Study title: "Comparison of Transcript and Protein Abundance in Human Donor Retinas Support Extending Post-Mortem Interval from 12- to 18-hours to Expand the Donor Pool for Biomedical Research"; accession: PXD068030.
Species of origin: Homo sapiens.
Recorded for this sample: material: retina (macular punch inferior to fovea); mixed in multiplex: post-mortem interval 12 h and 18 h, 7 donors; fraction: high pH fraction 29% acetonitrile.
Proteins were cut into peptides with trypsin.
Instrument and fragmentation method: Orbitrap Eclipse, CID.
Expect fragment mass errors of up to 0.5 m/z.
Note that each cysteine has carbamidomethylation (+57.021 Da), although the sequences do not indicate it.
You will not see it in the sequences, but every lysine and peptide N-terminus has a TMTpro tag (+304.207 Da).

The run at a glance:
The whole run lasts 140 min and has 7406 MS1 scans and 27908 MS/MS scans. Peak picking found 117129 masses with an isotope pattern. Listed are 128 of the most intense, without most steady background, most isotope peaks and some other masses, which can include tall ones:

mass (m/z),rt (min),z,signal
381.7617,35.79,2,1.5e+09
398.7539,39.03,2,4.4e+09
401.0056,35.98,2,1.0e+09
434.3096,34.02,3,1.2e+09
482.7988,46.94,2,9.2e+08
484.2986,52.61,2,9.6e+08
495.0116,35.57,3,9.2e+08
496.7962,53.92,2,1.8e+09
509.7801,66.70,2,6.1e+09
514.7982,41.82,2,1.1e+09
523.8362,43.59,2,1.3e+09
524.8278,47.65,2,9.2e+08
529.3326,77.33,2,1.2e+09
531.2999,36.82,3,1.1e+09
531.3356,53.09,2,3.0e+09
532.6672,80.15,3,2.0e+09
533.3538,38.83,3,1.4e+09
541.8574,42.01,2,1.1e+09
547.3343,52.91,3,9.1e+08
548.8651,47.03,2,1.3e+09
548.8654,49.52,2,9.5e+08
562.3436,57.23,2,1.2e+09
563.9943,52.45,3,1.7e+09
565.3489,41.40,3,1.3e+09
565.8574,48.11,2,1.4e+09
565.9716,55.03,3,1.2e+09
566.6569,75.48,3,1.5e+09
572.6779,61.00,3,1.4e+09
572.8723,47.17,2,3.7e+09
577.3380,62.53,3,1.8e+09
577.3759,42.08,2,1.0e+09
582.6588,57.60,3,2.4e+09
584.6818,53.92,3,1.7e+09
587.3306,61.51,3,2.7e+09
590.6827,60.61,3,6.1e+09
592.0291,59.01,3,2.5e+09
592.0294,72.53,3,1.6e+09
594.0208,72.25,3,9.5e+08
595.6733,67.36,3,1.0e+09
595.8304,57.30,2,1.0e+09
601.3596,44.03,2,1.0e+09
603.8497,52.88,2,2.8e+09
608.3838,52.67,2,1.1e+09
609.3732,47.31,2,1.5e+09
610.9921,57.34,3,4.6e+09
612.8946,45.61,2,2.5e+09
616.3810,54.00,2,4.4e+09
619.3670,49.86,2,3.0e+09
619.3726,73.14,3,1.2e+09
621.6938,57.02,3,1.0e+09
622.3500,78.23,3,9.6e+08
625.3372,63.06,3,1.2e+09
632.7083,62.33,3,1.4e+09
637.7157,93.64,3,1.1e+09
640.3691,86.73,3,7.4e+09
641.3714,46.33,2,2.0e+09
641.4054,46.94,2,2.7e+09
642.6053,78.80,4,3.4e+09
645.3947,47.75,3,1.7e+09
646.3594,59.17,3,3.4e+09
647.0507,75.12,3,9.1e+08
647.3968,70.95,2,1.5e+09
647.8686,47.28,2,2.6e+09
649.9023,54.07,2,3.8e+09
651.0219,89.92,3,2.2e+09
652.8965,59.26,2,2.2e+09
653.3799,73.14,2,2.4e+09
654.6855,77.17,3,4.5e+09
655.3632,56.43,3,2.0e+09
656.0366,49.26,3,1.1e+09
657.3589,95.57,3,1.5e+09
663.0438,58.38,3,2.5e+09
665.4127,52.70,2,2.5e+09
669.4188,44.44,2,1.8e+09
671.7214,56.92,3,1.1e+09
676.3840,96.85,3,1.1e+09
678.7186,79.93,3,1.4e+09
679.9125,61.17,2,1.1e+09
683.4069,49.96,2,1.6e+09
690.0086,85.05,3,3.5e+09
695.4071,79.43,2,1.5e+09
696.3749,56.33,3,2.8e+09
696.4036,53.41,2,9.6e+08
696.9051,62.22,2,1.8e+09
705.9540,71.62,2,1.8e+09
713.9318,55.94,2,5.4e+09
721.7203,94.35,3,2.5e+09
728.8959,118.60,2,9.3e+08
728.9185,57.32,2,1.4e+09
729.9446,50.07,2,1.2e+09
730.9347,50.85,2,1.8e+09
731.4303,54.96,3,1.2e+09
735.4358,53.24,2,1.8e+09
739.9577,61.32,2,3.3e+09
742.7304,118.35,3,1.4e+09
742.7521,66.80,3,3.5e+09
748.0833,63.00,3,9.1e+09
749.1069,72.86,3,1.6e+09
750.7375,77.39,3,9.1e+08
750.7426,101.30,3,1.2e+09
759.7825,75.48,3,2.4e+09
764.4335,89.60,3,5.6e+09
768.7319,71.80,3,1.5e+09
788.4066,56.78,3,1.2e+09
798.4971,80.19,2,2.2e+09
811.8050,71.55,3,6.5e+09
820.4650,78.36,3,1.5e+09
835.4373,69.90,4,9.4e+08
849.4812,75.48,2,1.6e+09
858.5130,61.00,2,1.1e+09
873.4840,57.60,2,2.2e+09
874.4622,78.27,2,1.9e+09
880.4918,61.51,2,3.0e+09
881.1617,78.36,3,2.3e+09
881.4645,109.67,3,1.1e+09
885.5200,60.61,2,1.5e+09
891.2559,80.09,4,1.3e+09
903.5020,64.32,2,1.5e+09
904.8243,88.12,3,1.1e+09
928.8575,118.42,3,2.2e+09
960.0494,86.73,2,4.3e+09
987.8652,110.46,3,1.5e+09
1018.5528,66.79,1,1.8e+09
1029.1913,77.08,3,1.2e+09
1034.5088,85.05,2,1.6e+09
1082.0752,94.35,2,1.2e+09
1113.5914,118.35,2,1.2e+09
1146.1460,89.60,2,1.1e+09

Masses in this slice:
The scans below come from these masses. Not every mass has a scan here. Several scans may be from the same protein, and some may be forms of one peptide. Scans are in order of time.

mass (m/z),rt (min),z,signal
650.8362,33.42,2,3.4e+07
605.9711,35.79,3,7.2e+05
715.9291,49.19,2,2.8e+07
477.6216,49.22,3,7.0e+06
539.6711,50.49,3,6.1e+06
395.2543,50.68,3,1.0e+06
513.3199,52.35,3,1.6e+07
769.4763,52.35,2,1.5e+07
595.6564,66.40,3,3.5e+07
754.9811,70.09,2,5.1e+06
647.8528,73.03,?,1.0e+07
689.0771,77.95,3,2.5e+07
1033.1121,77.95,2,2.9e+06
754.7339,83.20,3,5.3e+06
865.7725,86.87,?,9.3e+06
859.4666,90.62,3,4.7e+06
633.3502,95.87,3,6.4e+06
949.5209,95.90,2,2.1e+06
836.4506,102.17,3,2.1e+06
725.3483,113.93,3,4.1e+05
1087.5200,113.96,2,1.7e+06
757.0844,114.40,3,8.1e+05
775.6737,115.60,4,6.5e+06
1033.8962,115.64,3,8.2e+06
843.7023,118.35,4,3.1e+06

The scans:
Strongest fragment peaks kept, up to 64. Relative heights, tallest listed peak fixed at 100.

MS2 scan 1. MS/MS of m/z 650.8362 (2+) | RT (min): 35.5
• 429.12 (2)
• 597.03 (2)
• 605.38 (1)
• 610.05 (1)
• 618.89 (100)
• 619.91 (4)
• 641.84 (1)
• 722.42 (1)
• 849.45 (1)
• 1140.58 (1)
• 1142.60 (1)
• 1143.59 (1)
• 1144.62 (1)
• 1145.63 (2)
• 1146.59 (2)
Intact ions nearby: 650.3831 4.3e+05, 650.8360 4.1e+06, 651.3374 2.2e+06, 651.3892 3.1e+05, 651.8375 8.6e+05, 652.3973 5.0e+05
Fragment annotation: no ion series assigned
Assignment: M[Oxidation]FGGPGTASR (0.60)

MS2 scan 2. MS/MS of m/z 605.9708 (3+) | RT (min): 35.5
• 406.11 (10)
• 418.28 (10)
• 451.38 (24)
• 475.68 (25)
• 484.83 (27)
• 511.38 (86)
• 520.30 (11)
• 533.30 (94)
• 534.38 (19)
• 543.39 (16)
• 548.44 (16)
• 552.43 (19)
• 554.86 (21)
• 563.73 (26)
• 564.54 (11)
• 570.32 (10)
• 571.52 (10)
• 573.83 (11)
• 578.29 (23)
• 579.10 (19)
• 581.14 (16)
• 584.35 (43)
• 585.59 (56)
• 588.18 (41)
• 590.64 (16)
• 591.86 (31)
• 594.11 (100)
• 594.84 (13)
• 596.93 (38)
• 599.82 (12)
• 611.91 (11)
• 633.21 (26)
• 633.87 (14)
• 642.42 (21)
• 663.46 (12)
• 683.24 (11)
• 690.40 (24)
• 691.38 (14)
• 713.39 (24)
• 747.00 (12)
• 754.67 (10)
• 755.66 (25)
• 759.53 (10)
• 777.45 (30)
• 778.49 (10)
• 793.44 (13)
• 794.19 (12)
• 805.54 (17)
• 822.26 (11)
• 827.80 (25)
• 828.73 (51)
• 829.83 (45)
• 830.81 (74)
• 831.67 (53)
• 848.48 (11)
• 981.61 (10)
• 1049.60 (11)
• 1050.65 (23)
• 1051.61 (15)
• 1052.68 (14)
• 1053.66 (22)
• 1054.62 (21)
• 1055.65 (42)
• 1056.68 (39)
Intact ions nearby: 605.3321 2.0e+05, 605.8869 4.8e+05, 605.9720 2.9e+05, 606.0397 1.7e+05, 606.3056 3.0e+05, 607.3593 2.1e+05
Fragment annotation: {"533.30": "y(5)", "690.40": "y(6) +R[Deamidated]", "777.45": "y(7) +S", "848.48": "y(8) +A", "552.43": "y(11)²⁺ +PGT", "713.39": "b(4)", "484.83": "b(7)²⁺ +PGT", "520.30": "b(8)²⁺ +A", "563.73": "b(9)²⁺ +S", "642.42": "b(10)²⁺ +R[Deamidated]", "418.28": "y(4)-H2O", "511.38": "b(8)-H2O²⁺", "534.38": "y(5) isotope", "691.38": "y(6) isotope", "778.49": "y(7) isotope"}
Assignment: M[Oxidation]FGGPGTASR[Deamidated]PSSSR (0.90)

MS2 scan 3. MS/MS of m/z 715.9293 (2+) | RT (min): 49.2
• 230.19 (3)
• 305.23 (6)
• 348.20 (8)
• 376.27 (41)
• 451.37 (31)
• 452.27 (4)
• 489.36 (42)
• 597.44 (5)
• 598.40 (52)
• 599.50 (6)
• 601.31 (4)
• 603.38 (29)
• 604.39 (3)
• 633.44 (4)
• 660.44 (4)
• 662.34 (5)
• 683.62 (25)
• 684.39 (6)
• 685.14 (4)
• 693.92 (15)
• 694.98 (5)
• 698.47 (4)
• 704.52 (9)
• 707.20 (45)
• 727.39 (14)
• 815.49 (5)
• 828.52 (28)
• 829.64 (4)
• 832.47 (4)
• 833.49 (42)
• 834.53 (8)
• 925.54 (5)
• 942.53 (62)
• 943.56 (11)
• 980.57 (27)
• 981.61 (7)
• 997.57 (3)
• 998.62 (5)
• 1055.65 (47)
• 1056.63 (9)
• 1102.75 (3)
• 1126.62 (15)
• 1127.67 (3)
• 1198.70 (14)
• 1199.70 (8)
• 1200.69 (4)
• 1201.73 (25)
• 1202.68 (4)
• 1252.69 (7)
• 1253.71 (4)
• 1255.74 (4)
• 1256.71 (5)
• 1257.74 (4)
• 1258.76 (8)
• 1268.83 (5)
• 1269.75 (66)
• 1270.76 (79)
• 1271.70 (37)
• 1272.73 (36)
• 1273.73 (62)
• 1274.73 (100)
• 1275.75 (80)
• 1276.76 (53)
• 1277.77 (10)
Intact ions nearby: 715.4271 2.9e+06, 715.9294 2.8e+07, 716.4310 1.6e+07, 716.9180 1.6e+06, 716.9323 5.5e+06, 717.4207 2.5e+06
Fragment annotation: {"451.37": "y(1) +K", "598.40": "y(2) +F", "727.39": "y(3) +E", "828.52": "y(4) +T", "942.53": "y(5) +N", "1055.65": "y(6) +I", "376.27": "b(1) +A", "489.36": "b(2) +I", "603.38": "b(3) +N", "704.52": "b(4) +T", "833.49": "b(5) +E", "980.57": "b(6) +F", "925.54": "y(5)-NH3", "815.49": "b(5)-H2O", "348.20": "a(1)", "707.20": "prec-H2O²⁺", "452.27": "y(1) isotope", "599.50": "y(2) isotope", "604.39": "b(3) isotope", "829.64": "y(4) isotope", "834.53": "b(5) isotope", "943.56": "y(5) isotope", "981.61": "b(6) isotope", "1056.63": "y(6) isotope"}
Assignment: AINTEFK (0.99)

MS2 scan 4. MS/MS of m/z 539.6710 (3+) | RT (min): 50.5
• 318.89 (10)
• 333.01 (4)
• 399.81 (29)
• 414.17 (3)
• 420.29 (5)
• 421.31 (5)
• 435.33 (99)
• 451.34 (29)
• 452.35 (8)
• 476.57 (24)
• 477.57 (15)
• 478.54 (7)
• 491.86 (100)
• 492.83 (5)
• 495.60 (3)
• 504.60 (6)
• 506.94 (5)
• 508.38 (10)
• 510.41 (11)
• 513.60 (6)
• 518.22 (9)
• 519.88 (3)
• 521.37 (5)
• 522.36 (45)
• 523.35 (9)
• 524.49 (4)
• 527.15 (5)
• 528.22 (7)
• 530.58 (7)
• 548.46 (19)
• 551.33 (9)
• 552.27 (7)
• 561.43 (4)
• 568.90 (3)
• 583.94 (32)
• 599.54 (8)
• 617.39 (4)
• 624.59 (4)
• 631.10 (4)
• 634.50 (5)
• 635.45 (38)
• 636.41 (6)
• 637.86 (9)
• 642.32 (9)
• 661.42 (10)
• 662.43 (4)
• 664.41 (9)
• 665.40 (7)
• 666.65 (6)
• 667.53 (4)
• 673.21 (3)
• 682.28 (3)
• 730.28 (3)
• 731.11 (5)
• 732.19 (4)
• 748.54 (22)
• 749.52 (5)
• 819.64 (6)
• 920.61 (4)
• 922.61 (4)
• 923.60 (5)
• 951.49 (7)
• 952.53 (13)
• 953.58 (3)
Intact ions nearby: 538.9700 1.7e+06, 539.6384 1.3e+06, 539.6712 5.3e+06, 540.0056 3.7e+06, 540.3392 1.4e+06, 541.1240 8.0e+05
Fragment annotation: {"451.34": "y(1) +K", "522.36": "y(2) +A", "635.45": "y(3) +L", "748.54": "y(4) +I", "819.64": "y(5) +A", "599.54": "y(8)²⁺ +IQH", "420.29": "b(1) +D", "661.42": "b(3) +IQ", "399.81": "b(4)²⁺ +H", "435.33": "b(5)²⁺ +A", "491.86": "b(6)²⁺ +I", "548.46": "b(7)²⁺ +L", "583.94": "b(8)²⁺ +A", "452.35": "y(1) isotope", "523.35": "y(2) isotope", "636.41": "y(3) isotope", "662.43": "b(3) isotope", "749.52": "y(4) isotope"}
Assignment: DIQHAILAK (0.99)

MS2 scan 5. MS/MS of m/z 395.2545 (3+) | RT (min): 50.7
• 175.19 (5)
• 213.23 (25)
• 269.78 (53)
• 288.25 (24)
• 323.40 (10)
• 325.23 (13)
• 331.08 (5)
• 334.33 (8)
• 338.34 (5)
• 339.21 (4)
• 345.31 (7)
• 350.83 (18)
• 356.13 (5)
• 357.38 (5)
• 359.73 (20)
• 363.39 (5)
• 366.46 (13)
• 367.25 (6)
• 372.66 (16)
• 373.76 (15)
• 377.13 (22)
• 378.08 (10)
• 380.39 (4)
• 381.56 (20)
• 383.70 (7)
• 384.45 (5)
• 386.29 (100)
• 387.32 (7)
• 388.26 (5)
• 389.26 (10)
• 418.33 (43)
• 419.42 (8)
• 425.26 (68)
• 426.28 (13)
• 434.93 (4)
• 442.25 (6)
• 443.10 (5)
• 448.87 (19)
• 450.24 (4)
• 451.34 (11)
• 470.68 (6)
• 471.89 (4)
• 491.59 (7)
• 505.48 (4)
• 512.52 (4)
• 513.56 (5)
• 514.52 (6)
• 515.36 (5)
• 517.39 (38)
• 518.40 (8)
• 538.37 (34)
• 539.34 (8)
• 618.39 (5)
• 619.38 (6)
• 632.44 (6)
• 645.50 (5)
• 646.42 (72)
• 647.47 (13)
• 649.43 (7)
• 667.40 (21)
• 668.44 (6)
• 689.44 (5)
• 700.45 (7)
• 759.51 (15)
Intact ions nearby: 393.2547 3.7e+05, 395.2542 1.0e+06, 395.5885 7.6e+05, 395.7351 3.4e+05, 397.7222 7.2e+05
Fragment annotation: {"175.19": "y(1) +R", "288.25": "y(2) +L", "425.26": "y(3) +H", "213.23": "y(3)²⁺", "538.37": "y(4) +I", "269.78": "y(4)²⁺", "667.40": "y(5) +E", "334.33": "y(5)²⁺", "418.33": "b(1) +L", "517.39": "b(2) +V", "646.42": "b(3) +E", "759.51": "b(4) +I", "448.87": "b(5)²⁺ +H", "505.48": "b(6)²⁺ +L", "325.23": "y(5)-H2O²⁺", "618.39": "a(3)", "389.26": "prec-H2O³⁺", "419.42": "b(1) isotope", "426.28": "y(3) isotope", "518.40": "b(2) isotope", "539.34": "y(4) isotope", "647.47": "b(3) isotope", "668.44": "y(5) isotope"}
Assignment: LVEIHLR (0.99)

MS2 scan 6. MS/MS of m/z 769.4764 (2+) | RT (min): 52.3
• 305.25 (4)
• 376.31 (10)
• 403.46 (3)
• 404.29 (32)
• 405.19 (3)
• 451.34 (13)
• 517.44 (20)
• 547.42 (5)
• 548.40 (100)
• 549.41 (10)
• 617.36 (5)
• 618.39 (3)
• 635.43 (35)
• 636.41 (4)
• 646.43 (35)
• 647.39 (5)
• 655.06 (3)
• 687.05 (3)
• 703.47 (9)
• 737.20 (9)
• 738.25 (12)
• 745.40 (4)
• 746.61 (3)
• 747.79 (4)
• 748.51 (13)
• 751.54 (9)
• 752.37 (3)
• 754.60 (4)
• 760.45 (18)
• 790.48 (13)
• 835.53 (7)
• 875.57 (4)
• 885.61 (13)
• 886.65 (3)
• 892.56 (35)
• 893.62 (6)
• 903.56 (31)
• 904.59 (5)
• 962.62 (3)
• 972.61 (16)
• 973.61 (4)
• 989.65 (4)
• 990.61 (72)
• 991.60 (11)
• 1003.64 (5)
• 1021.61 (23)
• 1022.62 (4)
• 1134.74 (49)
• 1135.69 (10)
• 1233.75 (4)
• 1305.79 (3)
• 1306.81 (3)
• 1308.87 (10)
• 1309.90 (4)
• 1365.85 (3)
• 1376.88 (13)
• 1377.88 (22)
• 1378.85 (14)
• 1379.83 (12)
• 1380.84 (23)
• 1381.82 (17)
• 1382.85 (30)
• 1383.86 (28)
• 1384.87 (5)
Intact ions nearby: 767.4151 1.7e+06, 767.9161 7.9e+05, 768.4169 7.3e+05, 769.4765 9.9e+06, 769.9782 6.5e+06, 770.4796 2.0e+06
Fragment annotation: {"451.34": "y(1) +K", "548.40": "y(2) +P", "635.43": "y(3) +S", "748.51": "y(4) +L", "835.53": "y(5) +S", "892.56": "y(6) +G", "1021.61": "y(7) +E", "1134.74": "y(8) +I", "404.29": "b(1) +V", "517.44": "b(2) +I", "646.43": "b(3) +E", "703.47": "b(4) +G", "790.48": "b(5) +S", "903.56": "b(6) +L", "990.61": "b(7) +S", "617.36": "y(3)-H2O", "1003.64": "y(7)-H2O", "885.61": "b(6)-H2O", "972.61": "b(7)-H2O", "376.31": "a(1)", "962.62": "a(7)", "760.45": "prec-H2O²⁺", "405.19": "b(1) isotope", "549.41": "y(2) isotope", "636.41": "y(3) isotope", "647.39": "b(3) isotope", "886.65": "b(6)-H2O isotope", "893.62": "y(6) isotope", "904.59": "b(6) isotope", "991.60": "b(7) isotope", "1022.62": "y(7) isotope", "1135.69": "y(8) isotope"}
Assignment: VIEGSLSPK (0.99)

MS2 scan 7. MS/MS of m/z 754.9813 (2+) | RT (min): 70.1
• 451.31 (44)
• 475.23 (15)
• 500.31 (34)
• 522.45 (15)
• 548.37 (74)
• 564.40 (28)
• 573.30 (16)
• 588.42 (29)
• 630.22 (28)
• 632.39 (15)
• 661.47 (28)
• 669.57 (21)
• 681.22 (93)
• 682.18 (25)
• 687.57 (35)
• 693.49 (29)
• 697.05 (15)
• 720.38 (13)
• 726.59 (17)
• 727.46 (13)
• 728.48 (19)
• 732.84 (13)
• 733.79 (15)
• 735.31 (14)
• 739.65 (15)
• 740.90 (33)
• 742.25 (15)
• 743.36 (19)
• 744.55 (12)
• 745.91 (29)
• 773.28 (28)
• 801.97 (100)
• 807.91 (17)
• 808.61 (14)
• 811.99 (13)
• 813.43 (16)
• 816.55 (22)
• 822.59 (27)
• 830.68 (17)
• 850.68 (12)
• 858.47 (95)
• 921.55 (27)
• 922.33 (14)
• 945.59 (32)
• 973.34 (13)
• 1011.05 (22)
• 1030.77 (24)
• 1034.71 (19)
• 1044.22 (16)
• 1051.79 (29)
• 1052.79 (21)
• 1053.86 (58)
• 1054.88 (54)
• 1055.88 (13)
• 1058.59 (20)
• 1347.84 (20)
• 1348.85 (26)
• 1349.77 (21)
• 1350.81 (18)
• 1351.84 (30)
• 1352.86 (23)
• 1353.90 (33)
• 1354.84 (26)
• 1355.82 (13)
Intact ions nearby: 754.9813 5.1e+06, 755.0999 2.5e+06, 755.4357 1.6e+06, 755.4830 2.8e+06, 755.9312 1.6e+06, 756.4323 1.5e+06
Fragment annotation: {"451.31": "y(1) +K", "564.40": "y(2) +L", "693.49": "y(3) +E", "822.59": "y(4) +E", "921.55": "y(5) +V", "1034.71": "y(6) +L", "475.23": "b(2) +GL", "588.42": "b(3) +L", "687.57": "b(4) +V", "816.55": "b(5) +E", "945.59": "b(6) +E", "1058.59": "b(7) +L", "669.57": "b(4)-H2O", "745.91": "prec-H2O²⁺"}
Assignment: GLLVEELK (0.99)

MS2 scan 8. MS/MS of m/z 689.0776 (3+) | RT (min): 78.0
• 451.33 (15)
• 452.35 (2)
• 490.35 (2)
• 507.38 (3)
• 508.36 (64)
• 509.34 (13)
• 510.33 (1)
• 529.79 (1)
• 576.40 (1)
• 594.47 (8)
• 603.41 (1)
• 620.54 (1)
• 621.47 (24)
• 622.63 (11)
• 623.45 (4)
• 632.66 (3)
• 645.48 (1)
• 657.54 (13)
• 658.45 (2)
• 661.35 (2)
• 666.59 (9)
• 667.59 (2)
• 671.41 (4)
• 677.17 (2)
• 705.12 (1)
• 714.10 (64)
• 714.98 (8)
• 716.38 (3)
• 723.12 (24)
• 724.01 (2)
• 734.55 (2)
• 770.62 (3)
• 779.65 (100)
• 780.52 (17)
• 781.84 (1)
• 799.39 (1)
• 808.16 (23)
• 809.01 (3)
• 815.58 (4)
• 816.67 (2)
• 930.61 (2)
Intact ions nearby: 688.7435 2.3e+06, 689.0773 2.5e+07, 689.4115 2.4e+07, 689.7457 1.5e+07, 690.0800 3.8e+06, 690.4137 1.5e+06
Fragment annotation: {"451.33": "y(1) +K", "508.36": "y(2) +G", "621.47": "y(3) +L", "734.55": "y(4) +L", "815.58": "b(5)", "594.47": "b(8)²⁺ +DQE", "779.65": "b(12)²⁺", "808.16": "b(13)²⁺ +G", "490.35": "y(2)-H2O", "657.54": "b(10)-H2O²⁺", "714.10": "b(11)-H2O²⁺", "770.62": "b(12)-H2O²⁺", "666.59": "b(10)²⁺ or y(10)-H2O²⁺", "723.12": "b(11)²⁺ or y(11)-H2O²⁺", "452.35": "y(1) isotope", "509.34": "y(2) isotope", "622.63": "y(3) isotope", "816.67": "b(5) isotope"}
Assignment: ALNIVDQEGSLLGK (0.99)

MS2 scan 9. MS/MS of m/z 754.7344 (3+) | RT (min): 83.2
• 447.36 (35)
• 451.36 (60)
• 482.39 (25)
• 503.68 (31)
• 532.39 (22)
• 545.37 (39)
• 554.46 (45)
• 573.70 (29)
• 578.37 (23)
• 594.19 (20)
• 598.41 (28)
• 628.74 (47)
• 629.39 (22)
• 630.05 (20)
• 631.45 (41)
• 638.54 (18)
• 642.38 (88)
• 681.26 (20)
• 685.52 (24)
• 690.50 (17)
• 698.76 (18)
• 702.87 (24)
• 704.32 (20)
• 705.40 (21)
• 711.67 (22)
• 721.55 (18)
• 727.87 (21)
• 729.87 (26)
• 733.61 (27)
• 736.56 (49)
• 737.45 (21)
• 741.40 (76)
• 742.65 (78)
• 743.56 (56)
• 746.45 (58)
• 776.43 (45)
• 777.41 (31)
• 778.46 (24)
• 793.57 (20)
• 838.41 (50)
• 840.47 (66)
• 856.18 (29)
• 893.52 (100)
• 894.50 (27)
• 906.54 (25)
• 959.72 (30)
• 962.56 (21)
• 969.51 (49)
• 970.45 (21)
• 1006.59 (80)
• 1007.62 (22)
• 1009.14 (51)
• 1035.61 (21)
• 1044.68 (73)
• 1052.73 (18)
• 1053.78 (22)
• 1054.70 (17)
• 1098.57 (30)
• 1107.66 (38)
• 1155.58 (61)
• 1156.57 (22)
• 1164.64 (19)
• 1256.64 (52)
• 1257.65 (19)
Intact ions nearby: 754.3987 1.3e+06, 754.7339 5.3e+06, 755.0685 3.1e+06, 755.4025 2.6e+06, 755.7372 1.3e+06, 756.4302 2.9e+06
Fragment annotation: {"482.39": "y(4)", "642.38": "y(5) +C", "741.40": "y(6) +V", "840.47": "y(7) +V", "969.51": "y(8) +E", "1098.57": "y(9) +E", "1155.58": "y(10) +G", "578.37": "y(10)²⁺", "1256.64": "y(11) +T", "628.74": "y(11)²⁺", "685.52": "y(12)²⁺ +L", "532.39": "b(2) +NL", "631.45": "b(3) +V", "746.45": "b(4) +D", "893.52": "b(5) +F", "1006.59": "b(6) +L", "1107.66": "b(7) +T", "1164.64": "b(8) +G", "959.72": "b(14)²⁺", "1009.14": "b(15)²⁺ +V", "1044.68": "b(16)²⁺ +A", "638.54": "b(9)-H2O²⁺", "702.87": "b(10)-H2O²⁺", "1035.61": "b(16)-H2O²⁺", "894.50": "b(5) isotope", "970.45": "y(8) isotope", "1007.62": "b(6) isotope", "1156.57": "y(10) isotope", "1257.65": "y(11) isotope"}
Assignment: NLVDFLTGEEVVCHVAR (0.99)

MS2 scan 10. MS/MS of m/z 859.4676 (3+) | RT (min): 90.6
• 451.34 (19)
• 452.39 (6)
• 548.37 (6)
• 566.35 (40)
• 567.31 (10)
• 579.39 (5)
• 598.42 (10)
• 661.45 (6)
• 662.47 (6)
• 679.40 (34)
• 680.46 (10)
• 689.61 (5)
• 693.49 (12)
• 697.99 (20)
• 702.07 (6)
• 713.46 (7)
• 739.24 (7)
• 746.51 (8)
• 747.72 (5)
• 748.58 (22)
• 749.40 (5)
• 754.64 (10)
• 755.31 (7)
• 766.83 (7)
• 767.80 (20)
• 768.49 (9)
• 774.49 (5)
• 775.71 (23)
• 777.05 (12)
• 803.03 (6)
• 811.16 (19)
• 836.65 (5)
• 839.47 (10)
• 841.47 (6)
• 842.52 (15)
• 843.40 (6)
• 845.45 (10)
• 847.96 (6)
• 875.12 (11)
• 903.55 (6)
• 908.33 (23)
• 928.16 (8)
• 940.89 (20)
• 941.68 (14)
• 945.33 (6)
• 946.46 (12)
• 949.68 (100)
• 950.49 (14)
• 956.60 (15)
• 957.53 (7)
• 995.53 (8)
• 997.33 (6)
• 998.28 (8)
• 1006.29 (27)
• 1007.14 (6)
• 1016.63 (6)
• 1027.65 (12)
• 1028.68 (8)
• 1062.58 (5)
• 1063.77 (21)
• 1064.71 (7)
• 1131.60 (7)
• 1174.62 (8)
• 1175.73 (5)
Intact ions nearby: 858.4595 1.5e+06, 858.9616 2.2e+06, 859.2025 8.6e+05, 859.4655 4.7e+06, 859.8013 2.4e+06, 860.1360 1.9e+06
Fragment annotation: {"451.34": "y(1) +K", "566.35": "y(2) +D", "679.40": "y(3) +I", "842.52": "y(4) +Y", "956.60": "y(5) +N", "1027.65": "y(6) +A", "1174.62": "y(7) +F", "774.49": "b(4)", "903.55": "b(5) +E", "1016.63": "b(6) +L", "702.07": "b(9)²⁺ +NDR[Deamidated]", "775.71": "b(10)²⁺ +F", "811.16": "b(11)²⁺ +A", "949.68": "b(13)²⁺ +NY", "1006.29": "b(14)²⁺ +I", "1063.77": "b(15)²⁺ +D", "548.37": "y(2)-H2O", "661.45": "y(3)-H2O", "662.47": "y(3)-NH3", "746.51": "a(4)", "452.39": "y(1) isotope", "567.31": "y(2) isotope", "680.46": "y(3) isotope", "843.40": "y(4) isotope", "957.53": "y(5) isotope", "1028.68": "y(6) isotope", "1175.73": "y(7) isotope"}
Assignment: VELQELNDR[Deamidated]FANYIDK (0.65); else VELQELN[Deamidated]DRFANYIDK (0.35)

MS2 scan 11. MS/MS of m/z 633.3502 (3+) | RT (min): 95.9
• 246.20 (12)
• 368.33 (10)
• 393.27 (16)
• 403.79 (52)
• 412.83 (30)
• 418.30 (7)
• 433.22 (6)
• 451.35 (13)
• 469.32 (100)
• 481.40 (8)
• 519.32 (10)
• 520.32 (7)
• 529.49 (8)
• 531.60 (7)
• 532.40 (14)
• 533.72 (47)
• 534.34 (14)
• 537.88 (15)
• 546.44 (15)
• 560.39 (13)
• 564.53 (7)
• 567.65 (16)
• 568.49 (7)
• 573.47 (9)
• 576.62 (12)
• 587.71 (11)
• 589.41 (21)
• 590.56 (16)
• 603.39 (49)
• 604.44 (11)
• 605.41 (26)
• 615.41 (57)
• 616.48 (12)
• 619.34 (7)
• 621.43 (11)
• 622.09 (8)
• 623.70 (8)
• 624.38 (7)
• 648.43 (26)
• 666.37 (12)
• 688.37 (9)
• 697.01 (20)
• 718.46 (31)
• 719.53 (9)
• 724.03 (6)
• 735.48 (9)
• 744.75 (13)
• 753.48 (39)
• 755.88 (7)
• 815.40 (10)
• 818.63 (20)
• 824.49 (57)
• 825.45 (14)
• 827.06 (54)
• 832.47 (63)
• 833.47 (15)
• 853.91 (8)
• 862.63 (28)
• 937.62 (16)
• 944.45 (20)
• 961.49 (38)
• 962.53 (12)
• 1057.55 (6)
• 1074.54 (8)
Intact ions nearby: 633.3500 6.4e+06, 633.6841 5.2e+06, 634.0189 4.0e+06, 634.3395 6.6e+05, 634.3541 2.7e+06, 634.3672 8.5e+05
Fragment annotation: {"246.20": "y(2) +AR", "393.27": "y(3) +F", "603.39": "y(5) +PL", "718.46": "y(6) +D", "832.47": "y(7) +N", "961.49": "y(8) +E", "481.40": "y(8)²⁺", "1074.54": "y(9) +L", "537.88": "y(9)²⁺", "573.47": "y(10)²⁺ +A", "519.32": "b(2) +TI", "666.37": "b(3) +F", "824.49": "b(5) +SA", "412.83": "b(5)²⁺", "937.62": "b(6) +L", "469.32": "b(6)²⁺", "533.72": "b(7)²⁺ +E", "697.01": "b(10)²⁺ +NDP", "827.06": "b(12)²⁺ +LF", "862.63": "b(13)²⁺ +A", "815.40": "y(7)-NH3", "944.45": "y(8)-NH3", "1057.55": "y(9)-NH3", "564.53": "y(10)-H2O²⁺", "735.48": "b(4)-H2O", "648.43": "b(3)-H2O or b(9)²⁺", "753.48": "b(4) or b(11)²⁺", "604.44": "y(5) isotope", "719.53": "y(6) isotope", "825.45": "b(5) isotope", "833.47": "y(7) isotope", "962.53": "y(8) isotope"}
Assignment: TIFSALENDPLFAR (0.99)

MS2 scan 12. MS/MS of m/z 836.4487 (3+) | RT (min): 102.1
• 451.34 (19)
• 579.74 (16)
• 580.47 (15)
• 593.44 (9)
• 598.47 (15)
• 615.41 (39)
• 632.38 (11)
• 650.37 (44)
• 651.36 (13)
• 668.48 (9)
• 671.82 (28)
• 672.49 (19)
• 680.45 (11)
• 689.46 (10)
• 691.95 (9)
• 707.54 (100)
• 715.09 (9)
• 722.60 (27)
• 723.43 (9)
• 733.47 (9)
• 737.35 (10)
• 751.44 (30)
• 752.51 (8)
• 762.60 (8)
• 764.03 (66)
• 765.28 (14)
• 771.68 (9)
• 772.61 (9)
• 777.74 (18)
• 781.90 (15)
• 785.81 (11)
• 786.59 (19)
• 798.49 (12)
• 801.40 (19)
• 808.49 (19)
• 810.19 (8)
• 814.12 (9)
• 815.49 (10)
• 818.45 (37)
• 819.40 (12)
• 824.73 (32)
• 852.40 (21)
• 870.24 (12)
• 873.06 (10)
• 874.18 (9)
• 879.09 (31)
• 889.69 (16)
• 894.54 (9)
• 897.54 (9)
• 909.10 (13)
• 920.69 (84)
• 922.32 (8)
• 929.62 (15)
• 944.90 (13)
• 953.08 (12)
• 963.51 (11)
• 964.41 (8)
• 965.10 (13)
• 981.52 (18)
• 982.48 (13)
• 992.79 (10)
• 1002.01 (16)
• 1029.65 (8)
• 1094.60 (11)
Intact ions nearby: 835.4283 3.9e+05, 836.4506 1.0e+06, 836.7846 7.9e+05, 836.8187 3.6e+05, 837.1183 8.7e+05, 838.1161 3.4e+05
Fragment annotation: {"650.37": "y(5)", "751.44": "y(6) +T", "852.40": "y(7) +T", "981.52": "y(8) +E", "1094.60": "y(9) +L", "894.54": "y(16)²⁺", "707.54": "b(11)²⁺", "764.03": "b(12)²⁺ +L", "879.09": "b(14)²⁺ +ET", "929.62": "b(15)²⁺ +T", "632.38": "y(5)-H2O", "963.51": "y(8)-H2O", "920.69": "b(15)-H2O²⁺", "651.36": "y(5) isotope", "752.51": "y(6) isotope", "964.41": "y(8)-H2O isotope", "982.48": "y(8) isotope"}
Assignment: TLSNPLDLALALETTN[Deamidated]SLCR (0.80)

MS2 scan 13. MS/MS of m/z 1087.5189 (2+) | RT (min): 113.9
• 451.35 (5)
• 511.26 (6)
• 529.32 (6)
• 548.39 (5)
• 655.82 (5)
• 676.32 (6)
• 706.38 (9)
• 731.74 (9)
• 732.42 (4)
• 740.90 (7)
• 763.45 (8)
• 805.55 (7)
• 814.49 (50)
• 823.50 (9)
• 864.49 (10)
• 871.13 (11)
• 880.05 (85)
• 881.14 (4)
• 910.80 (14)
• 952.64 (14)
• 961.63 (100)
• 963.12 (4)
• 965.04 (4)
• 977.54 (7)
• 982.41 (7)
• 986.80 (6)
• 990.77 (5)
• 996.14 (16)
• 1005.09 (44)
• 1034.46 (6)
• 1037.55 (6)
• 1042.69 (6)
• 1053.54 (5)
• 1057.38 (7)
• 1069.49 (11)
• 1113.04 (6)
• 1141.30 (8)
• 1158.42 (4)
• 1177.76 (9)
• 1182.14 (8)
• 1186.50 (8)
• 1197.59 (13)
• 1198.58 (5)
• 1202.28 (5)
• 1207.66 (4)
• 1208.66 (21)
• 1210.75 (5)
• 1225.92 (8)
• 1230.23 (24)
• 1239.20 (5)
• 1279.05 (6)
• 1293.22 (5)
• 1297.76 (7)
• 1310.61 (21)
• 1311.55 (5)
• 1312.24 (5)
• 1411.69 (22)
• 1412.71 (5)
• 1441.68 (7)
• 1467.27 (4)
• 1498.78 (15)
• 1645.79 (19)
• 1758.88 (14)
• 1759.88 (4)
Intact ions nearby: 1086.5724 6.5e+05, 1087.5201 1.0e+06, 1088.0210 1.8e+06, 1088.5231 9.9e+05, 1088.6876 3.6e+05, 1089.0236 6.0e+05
Fragment annotation: {"529.32": "y(4)", "676.32": "y(5) +F", "763.45": "y(6) +S", "864.49": "y(7) +T", "977.54": "y(8) +L", "982.41": "b(6)", "1069.49": "b(7) +S", "1197.59": "b(8) +Q", "1310.61": "b(9) +L", "1411.69": "b(10) +T", "1498.78": "b(11) +S", "1645.79": "b(12) +F", "1758.88": "b(13) +L", "511.26": "y(4)-H2O", "1198.58": "b(8) isotope", "1311.55": "b(9) isotope", "1412.71": "b(10) isotope", "1759.88": "b(13) isotope"}
Assignment: SLDDSCSQLTSFLYSF (0.99)

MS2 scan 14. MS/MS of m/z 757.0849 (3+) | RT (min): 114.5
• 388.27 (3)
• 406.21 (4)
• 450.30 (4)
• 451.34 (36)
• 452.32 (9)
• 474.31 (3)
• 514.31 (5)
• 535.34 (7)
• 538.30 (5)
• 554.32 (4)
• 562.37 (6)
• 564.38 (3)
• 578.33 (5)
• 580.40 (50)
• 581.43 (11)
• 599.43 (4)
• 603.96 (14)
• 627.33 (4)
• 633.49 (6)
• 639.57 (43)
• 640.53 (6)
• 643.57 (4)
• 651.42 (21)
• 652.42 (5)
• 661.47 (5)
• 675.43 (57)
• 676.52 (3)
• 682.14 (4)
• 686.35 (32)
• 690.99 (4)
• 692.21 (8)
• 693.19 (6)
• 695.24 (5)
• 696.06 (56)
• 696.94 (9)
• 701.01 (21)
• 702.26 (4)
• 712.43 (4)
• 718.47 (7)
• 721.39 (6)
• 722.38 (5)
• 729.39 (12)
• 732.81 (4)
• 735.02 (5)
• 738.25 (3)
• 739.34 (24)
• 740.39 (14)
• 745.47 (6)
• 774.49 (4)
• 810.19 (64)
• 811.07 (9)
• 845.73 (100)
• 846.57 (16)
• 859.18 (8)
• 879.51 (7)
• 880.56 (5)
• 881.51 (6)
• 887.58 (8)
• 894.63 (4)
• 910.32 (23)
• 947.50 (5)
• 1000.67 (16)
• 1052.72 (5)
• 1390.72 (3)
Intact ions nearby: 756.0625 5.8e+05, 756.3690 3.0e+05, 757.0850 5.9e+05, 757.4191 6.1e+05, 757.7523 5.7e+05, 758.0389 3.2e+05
Fragment annotation: {"451.34": "y(1) +K", "580.40": "y(2) +E", "651.42": "y(3) +A", "879.51": "y(5) +DL", "718.47": "y(10)²⁺", "947.50": "b(5)", "603.96": "b(7)²⁺ +QM", "639.57": "b(8)²⁺ +A", "1390.72": "b(9) +I", "696.06": "b(9)²⁺", "810.19": "b(11)²⁺ +DL", "845.73": "b(12)²⁺ +A", "910.32": "b(13)²⁺ +E", "633.49": "y(3)-H2O", "452.32": "y(1) isotope", "581.43": "y(2) isotope", "652.42": "y(3) isotope", "880.56": "y(5) isotope"}
Assignment: WVEDIQMAIDLAEK (0.90)

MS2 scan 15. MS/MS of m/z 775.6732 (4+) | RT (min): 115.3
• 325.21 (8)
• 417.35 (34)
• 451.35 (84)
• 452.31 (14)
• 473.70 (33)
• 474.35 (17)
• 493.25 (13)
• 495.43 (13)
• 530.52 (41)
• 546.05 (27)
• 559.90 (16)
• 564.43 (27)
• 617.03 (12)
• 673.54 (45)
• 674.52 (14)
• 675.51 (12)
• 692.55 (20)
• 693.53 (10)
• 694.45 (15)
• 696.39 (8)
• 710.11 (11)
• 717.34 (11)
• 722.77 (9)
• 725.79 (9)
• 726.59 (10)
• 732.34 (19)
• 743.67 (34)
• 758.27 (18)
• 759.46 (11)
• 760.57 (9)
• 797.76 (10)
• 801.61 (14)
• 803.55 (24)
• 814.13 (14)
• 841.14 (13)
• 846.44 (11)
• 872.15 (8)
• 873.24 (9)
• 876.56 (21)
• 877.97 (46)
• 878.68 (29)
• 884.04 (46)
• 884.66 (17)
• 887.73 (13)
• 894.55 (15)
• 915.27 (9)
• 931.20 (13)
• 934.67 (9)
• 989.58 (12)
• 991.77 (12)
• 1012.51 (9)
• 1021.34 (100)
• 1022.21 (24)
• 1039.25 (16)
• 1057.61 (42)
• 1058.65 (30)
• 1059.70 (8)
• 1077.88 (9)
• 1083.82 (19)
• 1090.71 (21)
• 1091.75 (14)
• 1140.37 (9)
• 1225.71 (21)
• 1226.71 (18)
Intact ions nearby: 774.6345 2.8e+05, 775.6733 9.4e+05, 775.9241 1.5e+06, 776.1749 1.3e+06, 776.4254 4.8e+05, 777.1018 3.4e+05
Fragment annotation: {"451.35": "y(1) +K", "564.43": "y(2) +L", "692.55": "y(3) +Q", "814.13": "y(12)²⁺", "877.97": "y(13)²⁺ +Q", "991.77": "y(15)²⁺ +NL", "876.56": "b(5)", "989.58": "b(6) +I", "673.54": "b(9)²⁺ +ENL", "801.61": "b(11)²⁺ +QQ", "887.73": "b(13)²⁺ +DG", "931.20": "b(14)²⁺ +S", "1083.82": "b(17)²⁺ +SFA", "1140.37": "b(18)²⁺ +L", "803.55": "y(4)-H2O", "1039.25": "b(16)-H2O²⁺", "934.67": "y(5) or y(14)²⁺", "452.31": "y(1) isotope", "693.53": "y(3) isotope"}
Assignment: TVEEIIENLQQDGSSFALEQLK (0.90)

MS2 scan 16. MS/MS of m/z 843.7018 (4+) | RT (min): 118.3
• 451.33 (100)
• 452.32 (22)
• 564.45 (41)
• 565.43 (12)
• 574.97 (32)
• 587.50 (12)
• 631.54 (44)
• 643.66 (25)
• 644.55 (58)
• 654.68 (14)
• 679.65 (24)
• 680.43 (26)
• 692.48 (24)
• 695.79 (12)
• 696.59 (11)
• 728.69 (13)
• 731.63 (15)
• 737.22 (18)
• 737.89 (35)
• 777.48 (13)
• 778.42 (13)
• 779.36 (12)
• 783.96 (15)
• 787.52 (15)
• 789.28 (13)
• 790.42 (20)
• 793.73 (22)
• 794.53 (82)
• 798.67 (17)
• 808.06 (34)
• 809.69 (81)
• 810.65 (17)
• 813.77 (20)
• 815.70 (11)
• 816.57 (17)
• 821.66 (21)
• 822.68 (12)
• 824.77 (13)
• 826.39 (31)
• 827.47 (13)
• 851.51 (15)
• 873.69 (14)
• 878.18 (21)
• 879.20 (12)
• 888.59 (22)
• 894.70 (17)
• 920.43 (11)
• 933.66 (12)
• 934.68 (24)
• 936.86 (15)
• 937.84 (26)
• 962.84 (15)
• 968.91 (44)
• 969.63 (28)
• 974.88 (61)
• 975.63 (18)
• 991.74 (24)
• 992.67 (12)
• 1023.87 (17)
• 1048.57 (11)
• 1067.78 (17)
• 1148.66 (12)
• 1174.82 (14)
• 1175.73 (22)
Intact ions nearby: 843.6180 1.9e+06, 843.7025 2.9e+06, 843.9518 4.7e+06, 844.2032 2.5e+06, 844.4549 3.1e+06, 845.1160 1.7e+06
Compared with scan 15, the neutral mass is about 272.11 Da heavier. Shared peaks include that scan's y(1), y(2), y(3), y(13)²⁺ and y(15)²⁺. Moved by the same mass, divided by the ion's charge: scan 15's b(5) to 1148.66 (b(8) here), b(9)²⁺ to 809.69 (b(12)²⁺ here), b(11)²⁺ to 937.84 (b(14)²⁺ here), b(13)²⁺ to 1023.87 (b(16)²⁺ here).
Fragment annotation: {"451.33": "y(1) +K", "564.45": "y(2) +L", "692.48": "y(3) +Q", "821.66": "y(4) +E", "878.18": "y(13)²⁺", "991.74": "y(15)²⁺ +NL", "777.48": "b(5)", "1148.66": "b(8) +EEI", "631.54": "b(9)²⁺ +I", "809.69": "b(12)²⁺ +ENL", "873.69": "b(13)²⁺ +Q", "937.84": "b(14)²⁺ +Q", "1023.87": "b(16)²⁺ +DG", "888.59": "b(6)-H2O", "934.68": "y(5) or y(14)²⁺", "452.32": "y(1) isotope", "565.43": "y(2) isotope", "822.68": "y(4) isotope"}
Assignment: SANTVEEIIENLQQDGSSFALEQLK (0.90)

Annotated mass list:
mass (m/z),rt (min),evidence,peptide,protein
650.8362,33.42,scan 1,M[Oxidation]FGGPGTASR (uncertain),"VIM, if the peptide is right"
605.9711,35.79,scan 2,M[Oxidation]FGGPGTASR[Deamidated]PSSSR,VIM
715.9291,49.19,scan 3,AINTEFK,VIM
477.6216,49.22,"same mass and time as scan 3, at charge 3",AINTEFK,VIM
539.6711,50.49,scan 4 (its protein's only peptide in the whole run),DIQHAILAK,HSD17B2 (rests on one peptide)
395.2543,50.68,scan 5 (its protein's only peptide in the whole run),LVEIHLR,ZNF318 (rests on one peptide)
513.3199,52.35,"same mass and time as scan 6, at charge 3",VIEGSLSPK,SUGP2
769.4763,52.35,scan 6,VIEGSLSPK,SUGP2
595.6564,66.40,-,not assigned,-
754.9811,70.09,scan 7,GLLVEELK,MRPL44
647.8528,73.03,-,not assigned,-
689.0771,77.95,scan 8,ALNIVDQEGSLLGK,SUGP2
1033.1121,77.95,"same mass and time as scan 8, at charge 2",ALNIVDQEGSLLGK,SUGP2
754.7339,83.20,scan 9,NLVDFLTGEEVVCHVAR,MRPL44
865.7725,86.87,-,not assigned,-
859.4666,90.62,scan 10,VELQELNDR[Deamidated]FANYIDK (site uncertain),VIM
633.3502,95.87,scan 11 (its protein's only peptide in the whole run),TIFSALENDPLFAR,ACOX3 (rests on one peptide)
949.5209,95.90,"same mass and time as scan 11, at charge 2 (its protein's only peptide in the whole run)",TIFSALENDPLFAR,ACOX3 (rests on one peptide)
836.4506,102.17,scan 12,TLSNPLDLALALETTN[Deamidated]SLCR (uncertain),"SUGP2, if the peptide is right"
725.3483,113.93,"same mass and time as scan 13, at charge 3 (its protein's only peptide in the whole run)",SLDDSCSQLTSFLYSF,GYS1 (rests on one peptide)
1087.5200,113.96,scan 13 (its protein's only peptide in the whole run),SLDDSCSQLTSFLYSF,GYS1 (rests on one peptide)
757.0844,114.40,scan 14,WVEDIQMAIDLAEK,FARP1
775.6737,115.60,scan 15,TVEEIIENLQQDGSSFALEQLK,HIBCH
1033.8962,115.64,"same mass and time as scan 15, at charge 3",TVEEIIENLQQDGSSFALEQLK,HIBCH
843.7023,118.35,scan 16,SANTVEEIIENLQQDGSSFALEQLK,HIBCH

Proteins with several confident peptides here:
- Scans 2, 3 and 10: 3 peptides of Vimentin (VIM, P08670). These scans cover residues 14-28, 91-97 and 105-120 of its 466 residues. Scan 1 may belong here too.
- Scans 6 and 8: 2 peptides of SURP and G-patch domain-containing protein 2 (SUGP2, Q8IX01). These scans cover residues 215-228 and 597-605 of its 1082 residues. Scan 12 may belong here too.
- Scans 7 and 9: 2 peptides of Large ribosomal subunit protein mL44 (MRPL44, Q9H9J2). These scans cover residues 155-171 and 239-246 of its 332 residues.
- Scans 15 and 16: 2 peptides of 3-hydroxyisobutyryl-CoA hydrolase, mitochondrial (HIBCH, Q6NVY1). These scans cover residues 273-297 of its 386 residues.